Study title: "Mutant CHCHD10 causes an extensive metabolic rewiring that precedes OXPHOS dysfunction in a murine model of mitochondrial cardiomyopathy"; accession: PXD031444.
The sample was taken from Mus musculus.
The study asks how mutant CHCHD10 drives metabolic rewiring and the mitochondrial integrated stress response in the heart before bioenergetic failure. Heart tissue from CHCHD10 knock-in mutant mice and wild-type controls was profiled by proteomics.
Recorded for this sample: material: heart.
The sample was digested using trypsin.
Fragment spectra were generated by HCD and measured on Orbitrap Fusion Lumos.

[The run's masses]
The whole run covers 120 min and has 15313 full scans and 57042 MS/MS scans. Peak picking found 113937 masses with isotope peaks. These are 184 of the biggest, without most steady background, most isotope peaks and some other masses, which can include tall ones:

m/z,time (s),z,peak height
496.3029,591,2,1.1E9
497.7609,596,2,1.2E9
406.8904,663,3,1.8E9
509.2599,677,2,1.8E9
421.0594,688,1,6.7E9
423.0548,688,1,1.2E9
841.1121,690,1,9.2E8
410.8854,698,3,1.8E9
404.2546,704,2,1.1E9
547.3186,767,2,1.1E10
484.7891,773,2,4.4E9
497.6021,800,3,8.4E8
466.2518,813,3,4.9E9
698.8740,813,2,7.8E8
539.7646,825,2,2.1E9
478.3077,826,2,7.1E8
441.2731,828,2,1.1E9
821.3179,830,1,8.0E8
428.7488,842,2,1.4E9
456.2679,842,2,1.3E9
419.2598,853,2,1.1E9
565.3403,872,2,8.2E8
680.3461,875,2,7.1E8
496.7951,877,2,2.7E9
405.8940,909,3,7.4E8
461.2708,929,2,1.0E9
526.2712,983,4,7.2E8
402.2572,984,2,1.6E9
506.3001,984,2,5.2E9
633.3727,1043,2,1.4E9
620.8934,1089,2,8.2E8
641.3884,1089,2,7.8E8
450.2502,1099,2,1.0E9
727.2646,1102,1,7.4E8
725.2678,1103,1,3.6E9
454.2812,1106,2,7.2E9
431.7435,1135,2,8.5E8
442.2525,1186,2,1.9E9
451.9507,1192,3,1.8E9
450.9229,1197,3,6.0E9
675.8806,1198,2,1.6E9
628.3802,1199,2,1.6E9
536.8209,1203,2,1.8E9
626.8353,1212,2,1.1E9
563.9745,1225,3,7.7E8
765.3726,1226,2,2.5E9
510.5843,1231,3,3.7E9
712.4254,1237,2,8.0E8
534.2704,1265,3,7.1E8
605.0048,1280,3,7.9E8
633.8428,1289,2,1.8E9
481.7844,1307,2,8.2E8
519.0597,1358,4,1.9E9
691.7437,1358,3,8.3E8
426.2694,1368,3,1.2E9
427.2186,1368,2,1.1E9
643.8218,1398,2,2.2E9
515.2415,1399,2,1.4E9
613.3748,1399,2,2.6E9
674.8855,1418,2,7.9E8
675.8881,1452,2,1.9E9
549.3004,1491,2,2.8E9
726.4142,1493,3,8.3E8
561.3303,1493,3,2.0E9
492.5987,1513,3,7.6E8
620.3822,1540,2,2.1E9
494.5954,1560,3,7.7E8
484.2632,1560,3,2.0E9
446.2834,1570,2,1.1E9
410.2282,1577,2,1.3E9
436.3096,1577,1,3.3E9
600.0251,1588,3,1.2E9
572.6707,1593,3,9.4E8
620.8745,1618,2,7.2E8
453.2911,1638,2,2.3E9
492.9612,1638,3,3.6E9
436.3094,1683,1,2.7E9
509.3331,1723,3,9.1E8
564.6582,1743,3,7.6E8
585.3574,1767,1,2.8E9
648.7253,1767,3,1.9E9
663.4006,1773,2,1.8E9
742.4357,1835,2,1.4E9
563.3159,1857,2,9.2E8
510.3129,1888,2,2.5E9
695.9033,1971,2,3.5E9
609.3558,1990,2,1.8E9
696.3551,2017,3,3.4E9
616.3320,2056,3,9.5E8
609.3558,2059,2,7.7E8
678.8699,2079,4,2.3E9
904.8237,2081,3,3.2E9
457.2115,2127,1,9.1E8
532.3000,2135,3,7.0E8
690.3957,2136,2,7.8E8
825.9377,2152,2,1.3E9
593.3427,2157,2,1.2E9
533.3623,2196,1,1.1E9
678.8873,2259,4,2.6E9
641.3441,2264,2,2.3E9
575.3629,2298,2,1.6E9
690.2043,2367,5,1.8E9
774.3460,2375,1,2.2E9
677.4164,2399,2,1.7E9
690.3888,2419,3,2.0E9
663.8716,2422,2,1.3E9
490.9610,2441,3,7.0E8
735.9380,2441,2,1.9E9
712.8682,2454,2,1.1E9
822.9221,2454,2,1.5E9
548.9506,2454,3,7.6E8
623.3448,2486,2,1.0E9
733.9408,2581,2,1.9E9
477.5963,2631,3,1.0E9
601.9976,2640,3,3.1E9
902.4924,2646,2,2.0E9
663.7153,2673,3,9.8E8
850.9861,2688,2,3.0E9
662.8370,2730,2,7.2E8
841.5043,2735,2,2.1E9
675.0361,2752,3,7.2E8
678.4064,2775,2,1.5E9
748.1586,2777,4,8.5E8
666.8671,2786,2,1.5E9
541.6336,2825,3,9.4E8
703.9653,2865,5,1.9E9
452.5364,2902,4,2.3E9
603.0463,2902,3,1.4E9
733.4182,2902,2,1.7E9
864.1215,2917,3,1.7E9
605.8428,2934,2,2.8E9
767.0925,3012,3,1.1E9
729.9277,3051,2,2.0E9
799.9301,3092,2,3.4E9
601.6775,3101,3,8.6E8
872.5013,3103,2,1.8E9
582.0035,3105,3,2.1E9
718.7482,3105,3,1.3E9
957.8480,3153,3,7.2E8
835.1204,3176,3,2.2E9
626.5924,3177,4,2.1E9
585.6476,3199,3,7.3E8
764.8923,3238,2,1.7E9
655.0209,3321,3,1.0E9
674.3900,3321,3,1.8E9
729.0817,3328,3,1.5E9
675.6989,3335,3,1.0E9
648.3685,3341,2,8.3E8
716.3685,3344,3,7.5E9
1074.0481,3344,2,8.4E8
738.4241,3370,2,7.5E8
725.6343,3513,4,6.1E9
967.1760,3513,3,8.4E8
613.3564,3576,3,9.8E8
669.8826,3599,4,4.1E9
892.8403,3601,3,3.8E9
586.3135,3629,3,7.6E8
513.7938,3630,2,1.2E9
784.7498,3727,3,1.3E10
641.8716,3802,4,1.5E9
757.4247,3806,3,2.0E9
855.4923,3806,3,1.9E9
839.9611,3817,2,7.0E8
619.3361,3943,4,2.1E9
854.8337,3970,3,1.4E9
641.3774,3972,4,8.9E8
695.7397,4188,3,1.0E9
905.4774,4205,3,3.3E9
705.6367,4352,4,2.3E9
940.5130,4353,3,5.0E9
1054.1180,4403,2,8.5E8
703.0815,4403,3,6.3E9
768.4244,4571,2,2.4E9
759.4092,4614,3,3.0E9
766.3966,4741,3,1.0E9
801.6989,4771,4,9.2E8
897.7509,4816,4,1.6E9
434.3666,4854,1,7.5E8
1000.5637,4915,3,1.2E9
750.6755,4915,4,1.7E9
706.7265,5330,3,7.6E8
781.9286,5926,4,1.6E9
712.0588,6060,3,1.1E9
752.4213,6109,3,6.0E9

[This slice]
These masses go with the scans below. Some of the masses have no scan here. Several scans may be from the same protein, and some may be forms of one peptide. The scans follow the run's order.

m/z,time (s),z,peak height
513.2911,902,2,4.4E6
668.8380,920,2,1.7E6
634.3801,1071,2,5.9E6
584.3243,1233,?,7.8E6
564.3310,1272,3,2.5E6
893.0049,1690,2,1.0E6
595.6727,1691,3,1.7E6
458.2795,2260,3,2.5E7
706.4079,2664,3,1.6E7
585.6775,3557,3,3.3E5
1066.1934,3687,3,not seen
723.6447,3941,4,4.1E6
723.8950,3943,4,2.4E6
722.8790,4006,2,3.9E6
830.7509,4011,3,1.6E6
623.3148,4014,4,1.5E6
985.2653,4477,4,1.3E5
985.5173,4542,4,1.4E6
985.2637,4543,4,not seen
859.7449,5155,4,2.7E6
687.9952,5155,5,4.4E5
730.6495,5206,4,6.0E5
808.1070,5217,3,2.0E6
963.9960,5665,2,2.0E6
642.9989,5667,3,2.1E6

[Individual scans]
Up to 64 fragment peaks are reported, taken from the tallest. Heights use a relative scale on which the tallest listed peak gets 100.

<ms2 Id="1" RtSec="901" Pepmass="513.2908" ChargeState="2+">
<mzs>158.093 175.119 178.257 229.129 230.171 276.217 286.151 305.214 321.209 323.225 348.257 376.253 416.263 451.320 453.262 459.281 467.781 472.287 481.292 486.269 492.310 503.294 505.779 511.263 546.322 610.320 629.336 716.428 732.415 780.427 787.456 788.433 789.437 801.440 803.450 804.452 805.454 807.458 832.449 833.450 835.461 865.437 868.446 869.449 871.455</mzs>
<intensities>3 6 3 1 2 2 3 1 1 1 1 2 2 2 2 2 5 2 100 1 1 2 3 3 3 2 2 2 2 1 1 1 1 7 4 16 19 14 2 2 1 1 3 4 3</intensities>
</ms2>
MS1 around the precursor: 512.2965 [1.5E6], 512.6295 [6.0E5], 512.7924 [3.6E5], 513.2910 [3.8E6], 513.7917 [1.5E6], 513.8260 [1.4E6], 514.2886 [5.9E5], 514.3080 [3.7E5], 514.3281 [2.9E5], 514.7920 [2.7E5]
Best candidate: [TMTpro]-AM[Oxidation]SIGAR, probability 90%
From: Proteasome subunit alpha type-1 (Psma1, Q9R1P4)
Annotated peaks: 175.12 is y1, 416.26 is y4, 503.29 is y5, 376.25 is b1, 610.32 is b3, 780.43 is b5, 158.09 is y1-NH3, 229.13 is y2-NH3, 286.15 is y3-NH3, 486.27 is y5-NH3, 546.32 is b3-CH4SO, 716.43 is b5-CH4SO, 833.45 is b6-H2O, 348.26 is a1, 481.29 is p-CH4SO++, 305.21 is tag ion

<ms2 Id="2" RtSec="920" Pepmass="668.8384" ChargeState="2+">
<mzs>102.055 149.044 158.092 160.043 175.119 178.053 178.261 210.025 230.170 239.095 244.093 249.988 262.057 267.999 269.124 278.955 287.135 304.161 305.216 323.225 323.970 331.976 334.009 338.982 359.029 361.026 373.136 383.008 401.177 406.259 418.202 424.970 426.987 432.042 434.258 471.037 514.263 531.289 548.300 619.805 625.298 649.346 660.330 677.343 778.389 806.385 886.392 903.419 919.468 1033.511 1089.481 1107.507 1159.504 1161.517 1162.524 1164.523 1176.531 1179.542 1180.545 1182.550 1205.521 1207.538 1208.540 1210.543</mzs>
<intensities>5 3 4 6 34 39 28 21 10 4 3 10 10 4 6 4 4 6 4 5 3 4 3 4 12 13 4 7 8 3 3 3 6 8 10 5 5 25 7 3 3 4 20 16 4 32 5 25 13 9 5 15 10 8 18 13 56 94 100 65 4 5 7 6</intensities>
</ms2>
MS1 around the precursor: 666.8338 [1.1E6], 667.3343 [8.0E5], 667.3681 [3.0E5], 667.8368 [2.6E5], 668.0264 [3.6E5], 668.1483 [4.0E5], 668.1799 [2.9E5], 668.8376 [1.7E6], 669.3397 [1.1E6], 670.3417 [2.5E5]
Best candidate: [TMTpro]-ENEELNER, probability 99%
From: Rho-associated protein kinase 1 (Rock1, P70335)
Annotated peaks: 175.12 is y1, 304.16 is y2, 418.20 is y3, 531.29 is y4, 660.33 is y5, 903.42 is y7, 434.26 is b1, 548.30 is b2, 677.34 is b3, 806.39 is b4, 919.47 is b5, 1033.51 is b6, 158.09 is y1-NH3, 287.14 is y2-NH3, 401.18 is y3-NH3, 514.26 is y4-NH3, 886.39 is y7-NH3, 406.26 is a1, 649.35 is a3, 778.39 is a4, 373.14 is int. NEE, 102.06 is immonium E, 305.22 is tag ion

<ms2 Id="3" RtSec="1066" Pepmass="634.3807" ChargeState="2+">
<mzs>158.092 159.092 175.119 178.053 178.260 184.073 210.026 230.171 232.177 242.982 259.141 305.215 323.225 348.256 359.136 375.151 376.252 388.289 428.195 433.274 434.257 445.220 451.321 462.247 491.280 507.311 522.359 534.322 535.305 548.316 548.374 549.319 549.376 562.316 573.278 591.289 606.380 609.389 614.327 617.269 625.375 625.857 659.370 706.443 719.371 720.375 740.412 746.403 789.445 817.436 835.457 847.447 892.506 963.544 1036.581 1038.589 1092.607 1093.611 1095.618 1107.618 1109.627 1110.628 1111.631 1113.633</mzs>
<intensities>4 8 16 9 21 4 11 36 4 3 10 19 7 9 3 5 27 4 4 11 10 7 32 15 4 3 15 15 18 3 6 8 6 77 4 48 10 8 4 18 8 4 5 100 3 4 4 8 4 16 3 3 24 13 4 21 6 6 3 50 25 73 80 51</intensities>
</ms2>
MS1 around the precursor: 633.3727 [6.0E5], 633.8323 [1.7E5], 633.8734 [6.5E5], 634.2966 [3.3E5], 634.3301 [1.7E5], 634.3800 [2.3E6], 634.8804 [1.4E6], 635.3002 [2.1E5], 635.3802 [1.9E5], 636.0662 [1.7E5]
Best candidate: [TMTpro]-AGEPSAK[TMTpro], probability 99%
From: Protein arginine methyltransferase NDUFAF7, mitochondrial (Ndufaf7, Q9CWG8)
Annotated peaks: 451.32 is y1, 522.36 is y2, 609.39 is y3, 706.44 is y4, 892.51 is y6, 376.25 is b1, 433.27 is b2, 562.32 is b3, 659.37 is b4, 746.40 is b5, 817.44 is b6, 348.26 is a1, 534.32 is a3, 789.45 is a6, 625.38 is p-H2O++, 305.22 is tag ion

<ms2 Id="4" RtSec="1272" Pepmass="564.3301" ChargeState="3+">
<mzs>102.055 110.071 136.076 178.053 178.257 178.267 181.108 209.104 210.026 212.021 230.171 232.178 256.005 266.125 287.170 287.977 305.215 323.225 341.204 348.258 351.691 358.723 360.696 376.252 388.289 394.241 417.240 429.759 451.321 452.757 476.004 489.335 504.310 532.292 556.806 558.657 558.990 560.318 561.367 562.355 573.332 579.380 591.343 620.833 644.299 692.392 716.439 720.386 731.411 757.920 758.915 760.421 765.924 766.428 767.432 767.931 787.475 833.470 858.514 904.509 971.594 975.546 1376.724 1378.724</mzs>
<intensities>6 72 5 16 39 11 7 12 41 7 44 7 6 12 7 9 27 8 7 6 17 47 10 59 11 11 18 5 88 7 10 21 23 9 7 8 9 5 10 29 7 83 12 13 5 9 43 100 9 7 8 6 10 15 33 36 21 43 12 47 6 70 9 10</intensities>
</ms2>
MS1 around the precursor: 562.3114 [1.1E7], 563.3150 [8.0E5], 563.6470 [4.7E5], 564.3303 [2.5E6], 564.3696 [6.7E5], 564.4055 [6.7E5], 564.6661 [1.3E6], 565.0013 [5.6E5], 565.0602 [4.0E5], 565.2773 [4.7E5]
Best candidate: [TMTpro]-AQSELAAHQK[TMTpro], probability 99%
From: Proteasome subunit alpha type-1 (Psma1, Q9R1P4)
Annotated peaks: 451.32 is y1, 579.38 is y2, 716.44 is y3, 358.72 is y3++, 787.48 is y4, 394.24 is y4++, 858.51 is y5, 429.76 is y5++, 971.59 is y6, 376.25 is b1, 504.31 is b2, 591.34 is b3, 720.39 is b4, 833.47 is b5, 904.51 is b6, 975.55 is b7, 556.81 is b8++, 620.83 is b9++, 561.37 is y2-H2O, 562.36 is y2-NH3, 573.33 is b3-H2O, 348.26 is a1, 692.39 is a4, 558.66 is p-NH3+++, 181.11 is int. AH-CO, 209.10 is int. AH, 266.13 is int. HQ, 102.06 is immonium E, 110.07 is immonium H, 305.22 is tag ion, 558.99 is p-NH3+++ M+1

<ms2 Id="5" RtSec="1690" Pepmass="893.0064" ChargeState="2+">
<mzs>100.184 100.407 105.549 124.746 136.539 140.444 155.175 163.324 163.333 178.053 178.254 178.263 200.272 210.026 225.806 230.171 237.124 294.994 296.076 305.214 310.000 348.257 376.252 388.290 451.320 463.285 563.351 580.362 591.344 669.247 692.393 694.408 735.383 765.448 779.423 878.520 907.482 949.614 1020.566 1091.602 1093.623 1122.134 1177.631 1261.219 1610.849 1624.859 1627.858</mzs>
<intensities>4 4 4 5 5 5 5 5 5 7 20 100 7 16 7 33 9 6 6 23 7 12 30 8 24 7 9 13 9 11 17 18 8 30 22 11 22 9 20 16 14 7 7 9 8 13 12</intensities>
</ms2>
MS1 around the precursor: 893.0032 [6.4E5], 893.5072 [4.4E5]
Best candidate: [TMTpro]-ASQTSQLANEK[TMTpro], probability 99%
From: Rho-associated protein kinase 1 (Rock1, P70335)
Annotated peaks: 451.32 is y1, 580.36 is y2, 694.41 is y3, 765.45 is y4, 878.52 is y5, 1093.62 is y7, 376.25 is b1, 463.29 is b2, 591.34 is b3, 692.39 is b4, 779.42 is b5, 907.48 is b6, 1020.57 is b7, 1091.60 is b8, 1177.63 is y8-NH3, 348.26 is a1, 563.35 is a3, 305.21 is tag ion

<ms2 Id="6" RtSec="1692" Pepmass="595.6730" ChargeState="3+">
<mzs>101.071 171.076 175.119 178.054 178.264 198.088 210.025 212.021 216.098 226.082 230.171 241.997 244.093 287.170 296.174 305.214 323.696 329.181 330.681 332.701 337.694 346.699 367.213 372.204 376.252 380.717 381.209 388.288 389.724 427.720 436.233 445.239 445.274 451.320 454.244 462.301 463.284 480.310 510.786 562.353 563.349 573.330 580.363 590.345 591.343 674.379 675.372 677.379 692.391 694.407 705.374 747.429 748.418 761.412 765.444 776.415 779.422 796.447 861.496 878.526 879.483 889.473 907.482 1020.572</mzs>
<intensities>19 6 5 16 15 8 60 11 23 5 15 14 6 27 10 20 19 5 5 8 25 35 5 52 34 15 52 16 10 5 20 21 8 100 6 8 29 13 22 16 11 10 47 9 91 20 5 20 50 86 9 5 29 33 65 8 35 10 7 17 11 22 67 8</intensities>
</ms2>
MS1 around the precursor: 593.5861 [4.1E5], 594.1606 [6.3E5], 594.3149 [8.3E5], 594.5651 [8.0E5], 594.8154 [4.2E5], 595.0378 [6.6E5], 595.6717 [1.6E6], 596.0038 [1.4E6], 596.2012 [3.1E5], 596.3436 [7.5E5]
The same neutral mass as scan 5, in a different charge state and at about the same time. The peaks in common include scan 5's b5, b6, b7, y1, y2, y3, y4 and y5.
Best candidate: [TMTpro]-ASQTSQLANEK[TMTpro], probability 99%
From: Rho-associated protein kinase 1 (Rock1, P70335)
Annotated peaks: 451.32 is y1, 580.36 is y2, 694.41 is y3, 765.44 is y4, 878.53 is y5, 376.25 is b1, 463.28 is b2, 591.34 is b3, 692.39 is b4, 779.42 is b5, 907.48 is b6, 1020.57 is b7, 562.35 is y2-H2O, 677.38 is y3-NH3, 747.43 is y4-H2O, 748.42 is y4-NH3, 861.50 is y5-NH3, 445.27 is b2-H2O, 573.33 is b3-H2O, 674.38 is b4-H2O, 761.41 is b5-H2O, 889.47 is b6-H2O, 563.35 is a3, 879.48 is a6, 198.09 is int. SQ-H2O, 216.10 is int. SQ, 226.08 is int. NE-H2O, 244.09 is int. NE, 329.18 is int. SQL, 101.07 is immonium Q, 305.21 is tag ion

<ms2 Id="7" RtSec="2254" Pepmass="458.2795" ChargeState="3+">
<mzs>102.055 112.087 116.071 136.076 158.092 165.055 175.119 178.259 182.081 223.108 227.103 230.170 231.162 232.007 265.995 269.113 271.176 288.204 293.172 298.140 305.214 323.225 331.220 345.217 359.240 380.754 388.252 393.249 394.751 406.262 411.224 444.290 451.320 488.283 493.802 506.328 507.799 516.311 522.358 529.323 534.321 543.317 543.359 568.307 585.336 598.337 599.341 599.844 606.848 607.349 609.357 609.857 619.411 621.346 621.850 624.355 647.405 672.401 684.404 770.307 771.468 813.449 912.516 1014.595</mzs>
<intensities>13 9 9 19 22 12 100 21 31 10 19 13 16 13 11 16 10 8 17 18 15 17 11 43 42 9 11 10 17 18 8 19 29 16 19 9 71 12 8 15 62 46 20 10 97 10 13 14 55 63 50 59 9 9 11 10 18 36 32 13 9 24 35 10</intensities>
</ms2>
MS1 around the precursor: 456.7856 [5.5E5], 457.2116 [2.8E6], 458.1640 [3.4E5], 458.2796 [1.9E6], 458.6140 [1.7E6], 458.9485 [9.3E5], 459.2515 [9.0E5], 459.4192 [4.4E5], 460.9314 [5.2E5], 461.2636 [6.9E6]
Best candidate: [TMTpro]-RVEVPEALR, probability 99%
From: Leiomodin-2 (Lmod2, Q3UHZ5)
Annotated peaks: 175.12 is y1, 288.20 is y2, 359.24 is y3, 488.28 is y4, 585.34 is y5, 293.17 is y5++, 684.40 is y6, 813.45 is y7, 912.52 is y8, 231.16 is b1++, 345.22 is b3++, 394.75 is b4++, 1014.60 is b6, 507.80 is b6++, 543.32 is b7++, 158.09 is y1-NH3, 271.18 is y2-NH3, 568.31 is y5-NH3, 543.36 is b2-NH3, 672.40 is b3-NH3, 771.47 is b4-NH3, 227.10 is int. PE, 298.14 is int. PEA, 411.22 is int. PEAL, 102.06 is immonium E, 112.09 is immonium R-NH3, 305.21 is tag ion

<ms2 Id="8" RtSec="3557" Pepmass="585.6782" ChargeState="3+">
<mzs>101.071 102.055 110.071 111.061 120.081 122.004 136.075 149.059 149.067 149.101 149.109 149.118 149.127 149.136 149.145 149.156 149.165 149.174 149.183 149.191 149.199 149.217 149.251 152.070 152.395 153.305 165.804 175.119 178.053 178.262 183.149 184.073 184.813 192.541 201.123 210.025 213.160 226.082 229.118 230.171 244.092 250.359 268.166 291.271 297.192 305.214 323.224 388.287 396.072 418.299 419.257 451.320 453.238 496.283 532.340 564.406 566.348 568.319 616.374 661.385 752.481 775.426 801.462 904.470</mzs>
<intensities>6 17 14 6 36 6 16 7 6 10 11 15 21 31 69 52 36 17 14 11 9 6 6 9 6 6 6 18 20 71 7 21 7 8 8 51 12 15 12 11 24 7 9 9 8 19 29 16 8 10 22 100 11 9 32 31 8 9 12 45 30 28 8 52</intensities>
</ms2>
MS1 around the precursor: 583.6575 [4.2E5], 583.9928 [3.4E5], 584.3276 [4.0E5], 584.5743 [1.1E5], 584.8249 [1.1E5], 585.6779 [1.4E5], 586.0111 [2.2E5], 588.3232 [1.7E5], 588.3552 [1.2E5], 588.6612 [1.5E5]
Best candidate: [TMTpro]-NIENEVSTLK[TMTpro], probability 98%
From: Rho-associated protein kinase 1 (Rock1, P70335)
Annotated peaks: 451.32 is y1, 564.41 is y2, 752.48 is y4, 419.26 is b1, 532.34 is b2, 661.39 is b3, 775.43 is b4, 904.47 is b5, 102.06 is immonium E, 305.21 is tag ion

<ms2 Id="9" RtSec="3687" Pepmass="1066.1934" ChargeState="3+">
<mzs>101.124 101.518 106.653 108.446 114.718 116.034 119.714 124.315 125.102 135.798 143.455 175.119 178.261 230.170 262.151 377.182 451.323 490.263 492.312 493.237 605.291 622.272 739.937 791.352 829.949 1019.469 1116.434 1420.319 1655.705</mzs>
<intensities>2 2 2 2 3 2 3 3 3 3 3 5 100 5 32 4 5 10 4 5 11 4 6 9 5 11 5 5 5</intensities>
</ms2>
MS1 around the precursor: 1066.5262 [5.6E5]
Best candidate: [TMTpro]-M[Oxidation]K[TMTpro]VWTSGQVEEYDLDADDIN[Deamidated]SR, probability 85%; or [TMTpro]-MK[TMTpro]VW[Oxidation]TSGQVEEYDLDADDIN[Deamidated]SR, probability 5%
The doubt is over which residue is modified.
From: Aquaporin-1 (Aqp1, Q02013)
Annotated peaks, assuming the first: 175.12 is y1, 262.15 is y2, 377.18 is y3, 490.26 is y4, 605.29 is y5, 791.35 is y7, 1019.47 is y9, 492.31 is b3++

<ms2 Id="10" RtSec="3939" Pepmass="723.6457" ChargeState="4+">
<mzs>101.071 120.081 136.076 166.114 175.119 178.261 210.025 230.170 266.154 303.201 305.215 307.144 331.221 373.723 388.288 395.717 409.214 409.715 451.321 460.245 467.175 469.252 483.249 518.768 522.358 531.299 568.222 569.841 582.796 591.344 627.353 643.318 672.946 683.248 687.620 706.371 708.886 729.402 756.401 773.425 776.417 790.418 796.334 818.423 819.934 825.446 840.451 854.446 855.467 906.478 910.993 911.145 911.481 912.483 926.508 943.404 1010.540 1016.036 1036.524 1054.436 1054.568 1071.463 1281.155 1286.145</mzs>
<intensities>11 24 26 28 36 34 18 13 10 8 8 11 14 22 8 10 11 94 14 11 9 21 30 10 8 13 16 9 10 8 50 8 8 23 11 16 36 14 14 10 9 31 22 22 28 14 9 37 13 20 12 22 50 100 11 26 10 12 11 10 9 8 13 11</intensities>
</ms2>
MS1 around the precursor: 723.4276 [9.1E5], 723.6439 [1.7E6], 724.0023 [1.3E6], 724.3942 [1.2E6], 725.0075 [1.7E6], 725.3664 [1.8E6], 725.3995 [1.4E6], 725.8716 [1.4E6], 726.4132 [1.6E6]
Best candidate: [TMTpro]-SQADK[TMTpro]DYYQLQAVLEAERR, probability 99%
From: Rho-associated protein kinase 1 (Rock1, P70335)
Annotated peaks: 175.12 is y1, 331.22 is y2, 166.11 is y2++, 531.30 is y4, 266.15 is y4++, 773.43 is y6, 819.93 is y13++, 729.40 is y15+++, 591.34 is b3, 706.37 is b4, 569.84 is b5++, 627.35 is b6++, 708.89 is b7++, 790.42 is b8++, 854.45 is b9++, 910.99 is b10++, 1010.54 is b12++, 906.48 is b18+++, 643.32 is y5-NH3, 756.40 is y6-NH3, 855.47 is y7-NH3, 926.51 is y8-NH3, 1054.57 is y9-NH3, 101.07 is immonium Q, 136.08 is immonium Y, 305.22 is tag ion

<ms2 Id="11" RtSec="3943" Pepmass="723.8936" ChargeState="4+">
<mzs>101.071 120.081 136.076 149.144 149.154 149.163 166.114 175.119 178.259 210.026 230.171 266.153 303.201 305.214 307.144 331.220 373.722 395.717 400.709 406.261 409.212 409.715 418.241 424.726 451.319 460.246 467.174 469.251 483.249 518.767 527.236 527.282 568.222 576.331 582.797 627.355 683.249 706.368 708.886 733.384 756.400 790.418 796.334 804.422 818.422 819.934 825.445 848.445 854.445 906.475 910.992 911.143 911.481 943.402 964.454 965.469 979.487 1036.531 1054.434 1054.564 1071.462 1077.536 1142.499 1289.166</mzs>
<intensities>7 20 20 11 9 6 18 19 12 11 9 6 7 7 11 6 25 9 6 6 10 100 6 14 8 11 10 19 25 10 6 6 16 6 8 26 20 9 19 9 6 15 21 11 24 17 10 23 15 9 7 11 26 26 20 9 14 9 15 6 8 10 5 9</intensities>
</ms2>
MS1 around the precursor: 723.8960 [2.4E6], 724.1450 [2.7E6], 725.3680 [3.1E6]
Best candidate: [TMTpro]-SQADK[TMTpro]DYYQLQAVLEAERR as its M+1 isotope, probability 99%
From: Rho-associated protein kinase 1 (Rock1, P70335)
Annotated peaks: 175.12 is y1, 331.22 is y2, 166.11 is y2++, 266.15 is y4++, 819.93 is y13++, 706.37 is b4, 627.36 is b6++, 708.89 is b7++, 790.42 is b8++, 854.45 is b9++, 910.99 is b10++, 756.40 is y6-NH3, 1054.56 is y9-NH3, 101.07 is immonium Q, 136.08 is immonium Y, 305.21 is tag ion

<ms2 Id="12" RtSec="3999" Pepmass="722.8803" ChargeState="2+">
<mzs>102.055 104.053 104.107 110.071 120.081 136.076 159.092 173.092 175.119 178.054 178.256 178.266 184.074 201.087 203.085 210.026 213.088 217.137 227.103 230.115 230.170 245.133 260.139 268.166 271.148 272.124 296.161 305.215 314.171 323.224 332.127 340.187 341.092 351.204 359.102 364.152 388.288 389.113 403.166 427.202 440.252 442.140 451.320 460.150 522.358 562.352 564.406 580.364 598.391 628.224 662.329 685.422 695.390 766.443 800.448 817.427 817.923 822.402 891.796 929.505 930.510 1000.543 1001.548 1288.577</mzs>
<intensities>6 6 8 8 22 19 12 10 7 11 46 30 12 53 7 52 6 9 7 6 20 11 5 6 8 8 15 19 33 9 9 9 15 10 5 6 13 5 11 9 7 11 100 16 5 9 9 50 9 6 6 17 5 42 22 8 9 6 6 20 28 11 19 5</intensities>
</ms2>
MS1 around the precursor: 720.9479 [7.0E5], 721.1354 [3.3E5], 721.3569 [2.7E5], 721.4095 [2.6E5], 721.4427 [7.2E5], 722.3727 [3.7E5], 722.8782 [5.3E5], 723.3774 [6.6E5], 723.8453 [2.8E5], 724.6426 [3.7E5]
Best candidate: EALMAYWEK[TMTpro], probability 99%
From: Leiomodin-2 (Lmod2, Q3UHZ5)
Annotated peaks: 451.32 is y1, 580.36 is y2, 766.44 is y3, 929.51 is y4, 1000.54 is y5, 201.09 is b2, 314.17 is b3, 562.35 is y2-H2O, 296.16 is b3-H2O, 427.20 is b4-H2O, 102.06 is a1, 173.09 is a2, 104.05 is immonium M, 136.08 is immonium Y, 159.09 is immonium W, 305.22 is tag ion

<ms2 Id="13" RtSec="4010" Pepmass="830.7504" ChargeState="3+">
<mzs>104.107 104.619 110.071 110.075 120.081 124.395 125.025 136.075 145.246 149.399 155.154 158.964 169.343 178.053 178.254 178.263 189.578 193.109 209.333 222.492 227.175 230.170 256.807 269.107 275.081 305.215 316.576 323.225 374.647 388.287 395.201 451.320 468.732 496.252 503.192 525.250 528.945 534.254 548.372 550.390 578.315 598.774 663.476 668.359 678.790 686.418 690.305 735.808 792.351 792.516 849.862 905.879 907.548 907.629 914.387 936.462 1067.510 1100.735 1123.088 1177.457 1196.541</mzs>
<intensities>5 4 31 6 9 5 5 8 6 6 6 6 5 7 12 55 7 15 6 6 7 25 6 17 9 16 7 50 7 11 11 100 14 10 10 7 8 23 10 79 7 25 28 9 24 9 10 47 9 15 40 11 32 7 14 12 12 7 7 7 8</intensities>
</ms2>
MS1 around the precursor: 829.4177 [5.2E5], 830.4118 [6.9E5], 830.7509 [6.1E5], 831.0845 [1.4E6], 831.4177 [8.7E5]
Best candidate: [TMTpro]-HMSEFMEC[Carbamidomethyl]NLDELVK[TMTpro], probability 99%
From: Proteasome subunit alpha type-1 (Psma1, Q9R1P4)
Annotated peaks: 451.32 is y1, 550.39 is y2, 663.48 is y3, 792.52 is y4, 907.55 is y5, 395.20 is b4++, 936.46 is b5, 468.73 is b5++, 1067.51 is b6, 534.25 is b6++, 1196.54 is b7, 598.77 is b7++, 678.79 is b8++, 735.81 is b9++, 792.35 is b10++, 849.86 is b11++, 914.39 is b12++, 525.25 is b6-H2O++, 905.88 is b12-NH3++, 275.08 is int. C[Carbamidomethyl]N, 503.19 is int. C[Carbamidomethyl]NLD, 110.07 is immonium H, 120.08 is immonium F, 305.22 is tag ion

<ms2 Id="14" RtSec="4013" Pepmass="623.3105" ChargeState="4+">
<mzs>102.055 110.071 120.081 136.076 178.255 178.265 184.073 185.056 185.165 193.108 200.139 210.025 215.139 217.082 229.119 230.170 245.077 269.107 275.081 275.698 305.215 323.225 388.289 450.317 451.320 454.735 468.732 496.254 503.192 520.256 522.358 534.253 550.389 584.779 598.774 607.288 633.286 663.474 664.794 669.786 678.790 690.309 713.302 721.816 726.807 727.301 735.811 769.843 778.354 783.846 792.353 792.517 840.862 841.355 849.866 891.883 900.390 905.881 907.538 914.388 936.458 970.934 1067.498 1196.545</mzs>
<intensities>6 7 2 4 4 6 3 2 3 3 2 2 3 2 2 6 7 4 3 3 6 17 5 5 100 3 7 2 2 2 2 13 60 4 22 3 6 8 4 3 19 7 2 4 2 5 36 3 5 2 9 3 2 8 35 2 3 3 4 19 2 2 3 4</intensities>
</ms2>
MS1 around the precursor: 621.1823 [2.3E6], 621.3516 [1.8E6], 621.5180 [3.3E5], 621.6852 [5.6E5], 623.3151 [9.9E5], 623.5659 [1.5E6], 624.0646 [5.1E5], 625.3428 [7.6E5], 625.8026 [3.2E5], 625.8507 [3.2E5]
The same neutral mass as scan 13, in a different charge state and at about the same time. Shared peaks include scan 13's b10++, b11++, b12++, y1, y2, y3, y4 and y5.
Best candidate: [TMTpro]-HMSEFMEC[Carbamidomethyl]NLDELVK[TMTpro], probability 90%
From: Proteasome subunit alpha type-1 (Psma1, Q9R1P4)
Annotated peaks: 451.32 is y1, 550.39 is y2, 275.70 is y2++, 663.47 is y3, 792.52 is y4, 907.54 is y5, 936.46 is b5, 468.73 is b5++, 1067.50 is b6, 534.25 is b6++, 1196.55 is b7, 598.77 is b7++, 678.79 is b8++, 735.81 is b9++, 792.35 is b10++, 849.87 is b11++, 914.39 is b12++, 970.93 is b13++, 669.79 is b8-H2O++, 726.81 is b9-H2O++, 727.30 is b9-NH3++, 783.85 is b10-NH3++, 840.86 is b11-H2O++, 841.36 is b11-NH3++, 905.88 is b12-NH3++, 217.08 is int. SE, 229.12 is int. LD, 245.08 is int. DE, 275.08 is int. C[Carbamidomethyl]N, 503.19 is int. C[Carbamidomethyl]NLD, 102.06 is immonium E, 110.07 is immonium H, 120.08 is immonium F, 305.22 is tag ion

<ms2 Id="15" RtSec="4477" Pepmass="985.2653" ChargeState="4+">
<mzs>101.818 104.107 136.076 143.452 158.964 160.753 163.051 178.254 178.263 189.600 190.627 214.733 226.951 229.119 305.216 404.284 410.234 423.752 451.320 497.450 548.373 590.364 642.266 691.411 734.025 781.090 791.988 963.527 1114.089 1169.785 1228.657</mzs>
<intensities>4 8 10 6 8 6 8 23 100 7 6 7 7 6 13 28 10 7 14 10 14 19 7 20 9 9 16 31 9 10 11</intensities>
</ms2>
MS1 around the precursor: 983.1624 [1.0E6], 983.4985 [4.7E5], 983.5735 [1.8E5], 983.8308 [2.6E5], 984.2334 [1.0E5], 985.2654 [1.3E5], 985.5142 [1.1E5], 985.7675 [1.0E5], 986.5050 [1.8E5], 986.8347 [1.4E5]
Best candidate: [TMTpro]-VWTSGQVEEYDLDADDIN[Deamidated]SRVEMK[TMTpro]PK[TMTpro], probability 90%
From: Aquaporin-1 (Aqp1, Q02013)
Annotated peaks: 451.32 is y1, 548.37 is y2, 791.99 is y8++, 1114.09 is y14++, 404.28 is b1, 590.36 is b2, 691.41 is b3, 963.53 is b6, 136.08 is immonium Y, 305.22 is tag ion

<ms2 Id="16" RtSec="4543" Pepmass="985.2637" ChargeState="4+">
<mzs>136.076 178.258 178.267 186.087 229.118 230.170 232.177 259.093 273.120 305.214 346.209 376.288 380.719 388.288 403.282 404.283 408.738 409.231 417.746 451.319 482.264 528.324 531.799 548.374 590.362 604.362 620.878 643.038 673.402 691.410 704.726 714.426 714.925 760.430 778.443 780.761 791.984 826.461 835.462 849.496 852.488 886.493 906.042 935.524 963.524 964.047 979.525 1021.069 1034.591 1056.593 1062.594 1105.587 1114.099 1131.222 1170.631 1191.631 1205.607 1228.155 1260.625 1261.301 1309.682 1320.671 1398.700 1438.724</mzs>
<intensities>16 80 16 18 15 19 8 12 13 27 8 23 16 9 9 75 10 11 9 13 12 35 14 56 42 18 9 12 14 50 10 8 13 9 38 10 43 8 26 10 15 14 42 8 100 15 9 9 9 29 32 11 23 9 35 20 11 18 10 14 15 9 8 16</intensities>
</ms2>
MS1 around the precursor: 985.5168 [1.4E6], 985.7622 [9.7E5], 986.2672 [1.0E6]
The same precursor as scan 15. The peaks in common include that scan's b1, b2, b3, b6, y1, y2, y8++ and y14++.
Best candidate: [TMTpro]-VWTSGQVEEYDLDADDIN[Deamidated]SRVEMK[TMTpro]PK[TMTpro], probability 98%
From: Aquaporin-1 (Aqp1, Q02013)
Annotated peaks: 451.32 is y1, 548.37 is y2, 620.88 is y5++, 791.98 is y8++, 528.32 is y8+++, 849.50 is y9++, 906.04 is y10++, 604.36 is y10+++, 1021.07 is y12++, 1056.59 is y13++, 704.73 is y13+++, 1114.10 is y14++, 1170.63 is y15++, 780.76 is y15+++, 1228.16 is y16++, 1309.68 is y17++, 1438.72 is y19++, 404.28 is b1, 590.36 is b2, 691.41 is b3, 778.44 is b4, 835.46 is b5, 963.52 is b6, 1062.59 is b7, 1191.63 is b8, 1320.67 is b9, 1105.59 is y14-NH3++, 673.40 is b3-H2O, 760.43 is b4-H2O, 376.29 is a1, 935.52 is a6, 1034.59 is a7, 186.09 is int. GQ, 229.12 is int. VE, 259.09 is int. EE, 273.12 is int. SGQ, 136.08 is immonium Y, 305.21 is tag ion

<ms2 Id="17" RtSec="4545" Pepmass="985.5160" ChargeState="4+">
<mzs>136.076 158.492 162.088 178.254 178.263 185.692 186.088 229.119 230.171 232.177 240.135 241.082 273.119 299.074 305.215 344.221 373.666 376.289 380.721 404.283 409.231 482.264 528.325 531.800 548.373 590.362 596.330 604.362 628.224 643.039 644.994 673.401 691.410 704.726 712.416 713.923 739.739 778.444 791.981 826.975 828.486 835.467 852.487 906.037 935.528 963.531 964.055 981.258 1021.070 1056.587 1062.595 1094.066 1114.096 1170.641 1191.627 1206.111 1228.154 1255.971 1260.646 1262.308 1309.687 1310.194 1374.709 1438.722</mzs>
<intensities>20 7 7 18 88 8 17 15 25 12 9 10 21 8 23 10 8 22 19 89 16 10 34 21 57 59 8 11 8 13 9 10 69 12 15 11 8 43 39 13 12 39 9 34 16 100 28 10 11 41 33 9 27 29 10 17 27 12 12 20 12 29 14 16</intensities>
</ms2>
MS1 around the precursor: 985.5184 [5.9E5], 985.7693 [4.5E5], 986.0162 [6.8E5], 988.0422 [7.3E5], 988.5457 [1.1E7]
Best candidate: [TMTpro]-VWTSGQVEEYDLDADDIN[Deamidated]SRVEMK[TMTpro]PK[TMTpro] as its M+1 isotope, probability 90%
From: Aquaporin-1 (Aqp1, Q02013)
Annotated peaks: 548.37 is y2, 791.98 is y8++, 528.33 is y8+++, 906.04 is y10++, 604.36 is y10+++, 1021.07 is y12++, 1056.59 is y13++, 704.73 is y13+++, 1114.10 is y14++, 1170.64 is y15++, 1228.15 is y16++, 1309.69 is y17++, 1438.72 is y19++, 404.28 is b1, 590.36 is b2, 691.41 is b3, 778.44 is b4, 835.47 is b5, 963.53 is b6, 1062.60 is b7, 1191.63 is b8, 673.40 is b3-H2O, 376.29 is a1, 935.53 is a6, 186.09 is int. GQ, 229.12 is int. VE, 273.12 is int. SGQ, 136.08 is immonium Y, 305.22 is tag ion, 1310.19 is y17++ M+1

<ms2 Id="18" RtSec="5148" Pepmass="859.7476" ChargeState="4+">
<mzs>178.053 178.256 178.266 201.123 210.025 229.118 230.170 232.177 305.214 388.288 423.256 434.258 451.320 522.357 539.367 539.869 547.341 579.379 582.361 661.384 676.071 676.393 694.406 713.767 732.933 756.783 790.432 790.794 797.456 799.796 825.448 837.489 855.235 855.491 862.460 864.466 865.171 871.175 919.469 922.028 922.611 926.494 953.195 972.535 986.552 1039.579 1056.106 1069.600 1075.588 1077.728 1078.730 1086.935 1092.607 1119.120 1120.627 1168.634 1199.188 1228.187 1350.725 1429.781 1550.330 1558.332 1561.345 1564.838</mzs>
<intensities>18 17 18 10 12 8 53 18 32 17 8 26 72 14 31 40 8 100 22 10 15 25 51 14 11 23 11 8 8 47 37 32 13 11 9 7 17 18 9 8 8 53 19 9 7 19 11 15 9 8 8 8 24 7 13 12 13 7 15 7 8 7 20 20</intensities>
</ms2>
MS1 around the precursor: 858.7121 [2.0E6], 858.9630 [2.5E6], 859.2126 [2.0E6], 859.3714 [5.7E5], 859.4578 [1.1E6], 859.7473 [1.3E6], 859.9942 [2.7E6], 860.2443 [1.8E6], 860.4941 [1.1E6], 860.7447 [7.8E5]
Best candidate: [TMTpro]-ELNEEK[TMTpro]LEK[TMTpro]LEEITMDGAK[TMTpro], probability 90%
From: Nucleolar protein 56 (Nop56, Q9D6Z1)
Annotated peaks: 451.32 is y1, 522.36 is y2, 579.38 is y3, 694.41 is y4, 825.45 is y5, 926.49 is y6, 1039.58 is y7, 922.03 is y11++, 986.55 is y12++, 434.26 is b1, 547.34 is b2, 661.38 is b3, 790.43 is b4, 919.47 is b5, 676.39 is b6++, 732.93 is b7++, 797.46 is b8++, 676.07 is b9+++, 713.77 is b10+++, 756.78 is b11+++, 1199.19 is b12++, 799.80 is b12+++, 837.49 is b13+++, 871.18 is b14+++, 953.20 is b16+++, 855.24 is p-H2O++++, 855.49 is p-NH3++++, 305.21 is tag ion

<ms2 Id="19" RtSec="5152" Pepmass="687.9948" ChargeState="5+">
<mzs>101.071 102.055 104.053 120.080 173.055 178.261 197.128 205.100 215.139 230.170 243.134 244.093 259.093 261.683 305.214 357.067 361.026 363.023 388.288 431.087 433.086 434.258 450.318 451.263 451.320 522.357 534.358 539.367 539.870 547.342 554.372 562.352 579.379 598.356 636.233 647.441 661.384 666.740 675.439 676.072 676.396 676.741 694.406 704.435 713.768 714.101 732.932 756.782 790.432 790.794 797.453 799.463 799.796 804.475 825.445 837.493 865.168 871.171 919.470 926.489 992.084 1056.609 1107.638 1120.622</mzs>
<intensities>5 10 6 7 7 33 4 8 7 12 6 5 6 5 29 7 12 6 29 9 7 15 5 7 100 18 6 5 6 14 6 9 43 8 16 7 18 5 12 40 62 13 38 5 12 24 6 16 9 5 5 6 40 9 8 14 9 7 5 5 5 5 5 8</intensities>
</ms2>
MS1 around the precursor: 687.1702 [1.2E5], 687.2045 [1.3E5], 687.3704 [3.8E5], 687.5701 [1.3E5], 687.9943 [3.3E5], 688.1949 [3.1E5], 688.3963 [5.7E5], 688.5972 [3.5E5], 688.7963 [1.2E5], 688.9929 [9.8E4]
Same neutral mass as scan 18, in a different charge state and at about the same time. Shared peaks include scan 18's b13+++, b14+++, y1, y2, y3, y4, y5 and y6.
Best candidate: [TMTpro]-ELNEEK[TMTpro]LEK[TMTpro]LEEITMDGAK[TMTpro], probability 99%
From: Nucleolar protein 56 (Nop56, Q9D6Z1)
Annotated peaks: 451.32 is y1, 522.36 is y2, 261.68 is y2++, 579.38 is y3, 694.41 is y4, 825.45 is y5, 926.49 is y6, 434.26 is b1, 547.34 is b2, 661.38 is b3, 790.43 is b4, 919.47 is b5, 676.40 is b6++, 732.93 is b7++, 797.45 is b8++, 676.07 is b9+++, 713.77 is b10+++, 756.78 is b11+++, 799.80 is b12+++, 837.49 is b13+++, 871.17 is b14+++, 562.35 is y3-NH3, 173.06 is int. DG, 197.13 is int. IT-H2O, 215.14 is int. IT, 243.13 is int. LE, 244.09 is int. NE, 259.09 is int. EE, 675.44 is int. EK[TMTpro]L, 804.48 is int. EEK[TMTpro]L, 102.06 is immonium E, 104.05 is immonium M, 305.21 is tag ion, 714.10 is b10+++ M+1

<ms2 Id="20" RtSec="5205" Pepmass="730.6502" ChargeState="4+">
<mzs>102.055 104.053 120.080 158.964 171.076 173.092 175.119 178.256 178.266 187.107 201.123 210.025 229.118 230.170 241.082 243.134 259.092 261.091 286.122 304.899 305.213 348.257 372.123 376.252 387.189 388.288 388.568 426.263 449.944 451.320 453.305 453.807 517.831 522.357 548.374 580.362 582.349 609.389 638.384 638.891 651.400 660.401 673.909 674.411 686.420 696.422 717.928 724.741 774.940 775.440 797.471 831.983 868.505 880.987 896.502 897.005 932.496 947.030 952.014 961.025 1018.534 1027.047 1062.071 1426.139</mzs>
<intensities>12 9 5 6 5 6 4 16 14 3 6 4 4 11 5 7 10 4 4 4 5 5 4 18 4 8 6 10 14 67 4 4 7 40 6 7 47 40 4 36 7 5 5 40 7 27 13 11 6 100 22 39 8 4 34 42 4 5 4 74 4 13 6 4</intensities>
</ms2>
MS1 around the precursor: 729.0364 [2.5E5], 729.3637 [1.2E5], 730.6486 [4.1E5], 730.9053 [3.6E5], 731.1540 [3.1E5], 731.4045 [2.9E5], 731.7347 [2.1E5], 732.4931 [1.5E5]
Best candidate: [TMTpro]-APK[TMTpro]EELASDLEEMATSSAK[TMTpro], probability 99%
From: Nucleolar protein 56 (Nop56, Q9D6Z1)
Annotated peaks: 451.32 is y1, 522.36 is y2, 609.39 is y3, 696.42 is y4, 797.47 is y5, 868.51 is y6, 376.25 is b1, 453.31 is b3++, 517.83 is b4++, 582.35 is b5++, 638.89 is b6++, 674.41 is b7++, 717.93 is b8++, 775.44 is b9++, 831.98 is b10++, 896.50 is b11++, 961.03 is b12++, 1062.07 is b14++, 952.01 is b12-H2O++, 348.26 is a1, 173.09 is int. AT, 201.12 is int. DL-CO, 229.12 is int. DL, 241.08 is int. EE-H2O, 243.13 is int. EL, 259.09 is int. EE, 261.09 is int. EM, 387.19 is int. LASD, 102.06 is immonium E, 104.05 is immonium M, 305.21 is tag ion, 453.81 is b3++ M+1, 897.01 is b11++ M+1

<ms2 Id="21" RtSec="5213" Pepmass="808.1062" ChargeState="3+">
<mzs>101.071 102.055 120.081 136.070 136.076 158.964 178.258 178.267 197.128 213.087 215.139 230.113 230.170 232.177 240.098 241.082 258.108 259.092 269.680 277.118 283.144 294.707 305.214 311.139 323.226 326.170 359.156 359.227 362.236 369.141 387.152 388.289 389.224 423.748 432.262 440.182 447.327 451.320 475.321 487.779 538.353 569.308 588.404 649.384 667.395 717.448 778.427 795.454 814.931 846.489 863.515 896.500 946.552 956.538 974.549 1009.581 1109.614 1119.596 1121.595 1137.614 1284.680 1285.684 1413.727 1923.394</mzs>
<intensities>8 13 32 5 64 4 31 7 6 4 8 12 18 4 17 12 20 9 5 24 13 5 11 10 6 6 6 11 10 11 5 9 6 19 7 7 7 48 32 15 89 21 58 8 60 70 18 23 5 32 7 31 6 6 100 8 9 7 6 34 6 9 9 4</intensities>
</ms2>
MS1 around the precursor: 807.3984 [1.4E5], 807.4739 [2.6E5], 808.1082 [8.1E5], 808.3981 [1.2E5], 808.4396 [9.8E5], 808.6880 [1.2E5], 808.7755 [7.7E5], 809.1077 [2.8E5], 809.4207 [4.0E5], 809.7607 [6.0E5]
Best candidate: [TMTpro]-GILEEQYFELTQESK[TMTpro], probability 99%
From: Rho-associated protein kinase 1 (Rock1, P70335)
Annotated peaks: 451.32 is y1, 538.35 is y2, 269.68 is y2++, 667.40 is y3, 795.45 is y4, 896.50 is y5, 1009.58 is y6, 362.24 is b1, 475.32 is b2, 588.40 is b3, 717.45 is b4, 846.49 is b5, 974.55 is b6, 1137.61 is b7, 1284.68 is b8, 1413.73 is b9, 649.38 is y3-H2O, 778.43 is y4-NH3, 389.22 is y4-H2O++, 1121.60 is y7-NH3, 956.54 is b6-H2O, 1119.60 is b7-H2O, 447.33 is a2, 946.55 is a6, 1109.61 is a7, 197.13 is int. LT-H2O, 215.14 is int. LT, 230.11 is int. TQ, 240.10 is int. EQ-H2O, 241.08 is int. EE-H2O, 258.11 is int. EQ, 259.09 is int. EE, 277.12 is int. FE, 283.14 is int. YF-CO, 311.14 is int. YF, 359.16 is int. TQE, 369.14 is int. EEQ-H2O, 387.15 is int. EEQ, 440.18 is int. YFE, 101.07 is immonium Q, 102.06 is immonium E, 120.08 is immonium F, 136.08 is immonium Y, 305.21 is tag ion, 1285.68 is b8 M+1

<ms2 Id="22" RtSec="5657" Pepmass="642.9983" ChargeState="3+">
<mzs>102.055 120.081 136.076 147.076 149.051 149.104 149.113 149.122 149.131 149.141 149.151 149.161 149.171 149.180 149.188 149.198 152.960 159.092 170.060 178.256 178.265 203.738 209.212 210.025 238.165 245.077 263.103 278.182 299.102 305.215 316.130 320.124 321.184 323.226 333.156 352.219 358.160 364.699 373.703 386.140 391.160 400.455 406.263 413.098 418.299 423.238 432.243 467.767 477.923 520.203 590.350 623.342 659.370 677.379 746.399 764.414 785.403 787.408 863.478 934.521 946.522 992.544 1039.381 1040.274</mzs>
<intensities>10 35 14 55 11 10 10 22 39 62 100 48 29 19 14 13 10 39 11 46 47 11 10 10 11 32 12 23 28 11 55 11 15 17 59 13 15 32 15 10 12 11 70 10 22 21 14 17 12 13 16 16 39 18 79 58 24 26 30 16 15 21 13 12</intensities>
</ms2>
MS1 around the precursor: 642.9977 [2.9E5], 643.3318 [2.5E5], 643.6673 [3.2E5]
Best candidate: [TMTpro]-TPSSSVAGFDELVWQ, probability 99%
From: Protein arginine methyltransferase NDUFAF7, mitochondrial (Ndufaf7, Q9CWG8)
Annotated peaks: 147.08 is y1, 333.16 is y2, 406.26 is b1, 590.35 is b3, 677.38 is b4, 764.41 is b5, 863.48 is b6, 934.52 is b7, 316.13 is y2-NH3, 659.37 is b4-H2O, 746.40 is b5-H2O, 320.12 is int. GFD, 358.16 is int. DEL, 391.16 is int. AGFD, 102.06 is immonium E, 120.08 is immonium F, 159.09 is immonium W, 305.22 is tag ion

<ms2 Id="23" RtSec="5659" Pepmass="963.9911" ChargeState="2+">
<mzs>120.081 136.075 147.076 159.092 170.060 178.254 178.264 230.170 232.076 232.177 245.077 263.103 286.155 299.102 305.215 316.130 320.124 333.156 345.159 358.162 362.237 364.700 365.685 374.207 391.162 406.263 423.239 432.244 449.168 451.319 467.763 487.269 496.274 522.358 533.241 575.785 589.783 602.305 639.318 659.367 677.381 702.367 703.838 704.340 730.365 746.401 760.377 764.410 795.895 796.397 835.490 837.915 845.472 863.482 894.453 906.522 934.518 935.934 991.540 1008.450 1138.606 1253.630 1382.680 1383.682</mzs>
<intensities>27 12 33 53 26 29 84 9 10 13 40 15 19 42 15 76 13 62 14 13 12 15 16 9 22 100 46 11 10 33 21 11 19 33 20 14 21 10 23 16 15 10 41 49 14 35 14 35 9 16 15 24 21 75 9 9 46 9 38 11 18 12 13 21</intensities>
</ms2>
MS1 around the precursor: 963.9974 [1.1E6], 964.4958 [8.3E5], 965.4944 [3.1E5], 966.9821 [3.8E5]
The same neutral mass as scan 22, in a different charge state and at about the same time. Recurring here: that scan's b1, b4, b5, b6, b7, y1 and y2.
Best candidate: [TMTpro]-TPSSSVAGFDELVWQ, probability 99%
From: Protein arginine methyltransferase NDUFAF7, mitochondrial (Ndufaf7, Q9CWG8)
Annotated peaks: 147.08 is y1, 333.16 is y2, 406.26 is b1, 677.38 is b4, 764.41 is b5, 863.48 is b6, 934.52 is b7, 991.54 is b8, 1138.61 is b9, 1253.63 is b10, 1382.68 is b11, 316.13 is y2-NH3, 659.37 is b4-H2O, 746.40 is b5-H2O, 845.47 is b6-H2O, 835.49 is a6, 906.52 is a7, 245.08 is int. DE, 263.10 is int. FD, 286.16 is int. VW, 320.12 is int. GFD, 358.16 is int. DEL, 391.16 is int. AGFD, 449.17 is int. GFDE, 120.08 is immonium F, 159.09 is immonium W, 305.22 is tag ion

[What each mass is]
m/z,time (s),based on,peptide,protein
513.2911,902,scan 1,[TMTpro]-AM[Oxidation]SIGAR,Psma1
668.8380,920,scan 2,[TMTpro]-ENEELNER,Rock1
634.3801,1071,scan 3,[TMTpro]-AGEPSAK[TMTpro],Ndufaf7
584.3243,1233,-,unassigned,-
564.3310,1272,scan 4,[TMTpro]-AQSELAAHQK[TMTpro],Psma1
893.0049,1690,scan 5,[TMTpro]-ASQTSQLANEK[TMTpro],Rock1
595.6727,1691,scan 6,[TMTpro]-ASQTSQLANEK[TMTpro],Rock1
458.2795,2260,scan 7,[TMTpro]-RVEVPEALR,Lmod2
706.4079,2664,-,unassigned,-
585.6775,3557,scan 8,[TMTpro]-NIENEVSTLK[TMTpro],Rock1
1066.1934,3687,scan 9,[TMTpro]-M[Oxidation]K[TMTpro]VWTSGQVEEYDLDADDIN[Deamidated]SR (site uncertain),Aqp1
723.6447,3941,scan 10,[TMTpro]-SQADK[TMTpro]DYYQLQAVLEAERR,Rock1
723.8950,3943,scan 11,[TMTpro]-SQADK[TMTpro]DYYQLQAVLEAERR as its M+1 isotope,Rock1
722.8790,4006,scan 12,EALMAYWEK[TMTpro],Lmod2
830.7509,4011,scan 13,[TMTpro]-HMSEFMEC[Carbamidomethyl]NLDELVK[TMTpro],Psma1
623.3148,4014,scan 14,[TMTpro]-HMSEFMEC[Carbamidomethyl]NLDELVK[TMTpro],Psma1
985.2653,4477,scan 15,[TMTpro]-VWTSGQVEEYDLDADDIN[Deamidated]SRVEMK[TMTpro]PK[TMTpro],Aqp1
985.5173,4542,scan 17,[TMTpro]-VWTSGQVEEYDLDADDIN[Deamidated]SRVEMK[TMTpro]PK[TMTpro] as its M+1 isotope,Aqp1
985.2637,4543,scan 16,[TMTpro]-VWTSGQVEEYDLDADDIN[Deamidated]SRVEMK[TMTpro]PK[TMTpro],Aqp1
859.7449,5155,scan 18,[TMTpro]-ELNEEK[TMTpro]LEK[TMTpro]LEEITMDGAK[TMTpro],Nop56
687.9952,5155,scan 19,[TMTpro]-ELNEEK[TMTpro]LEK[TMTpro]LEEITMDGAK[TMTpro],Nop56
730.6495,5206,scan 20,[TMTpro]-APK[TMTpro]EELASDLEEMATSSAK[TMTpro],Nop56
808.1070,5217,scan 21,[TMTpro]-GILEEQYFELTQESK[TMTpro],Rock1
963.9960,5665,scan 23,[TMTpro]-TPSSSVAGFDELVWQ,Ndufaf7
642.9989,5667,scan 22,[TMTpro]-TPSSSVAGFDELVWQ,Ndufaf7

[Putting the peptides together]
- Scans 1, 4, 13 and 14: 3 peptides of Proteasome subunit alpha type-1 (Psma1, Q9R1P4). These scans cover residues 52-61, 158-164 and 175-189 of its 263 residues.
- Scans 2, 5, 6, 8, 10, 11 and 21: 5 peptides of Rho-associated protein kinase 1 (Rock1, P70335). These scans cover residues 511-520, 529-539, 597-615, 907-921 and 958-965 of its 1354 residues.
- Scans 3, 22 and 23: 2 peptides of Protein arginine methyltransferase NDUFAF7, mitochondrial (Ndufaf7, Q9CWG8). These scans cover residues 371-377 and 422-436 of its 436 residues.
- Scans 7 and 12: 2 peptides of Leiomodin-2 (Lmod2, Q3UHZ5). These scans cover residues 67-75 and 542-550 of its 550 residues.
- Scans 9, 15, 16 and 17: 2 peptides of Aquaporin-1 (Aqp1, Q02013). These scans cover residues 242-269 of its 269 residues.
- Scans 18, 19 and 20: 2 peptides of Nucleolar protein 56 (Nop56, Q9D6Z1). These scans cover residues 222-240 and 506-524 of its 580 residues.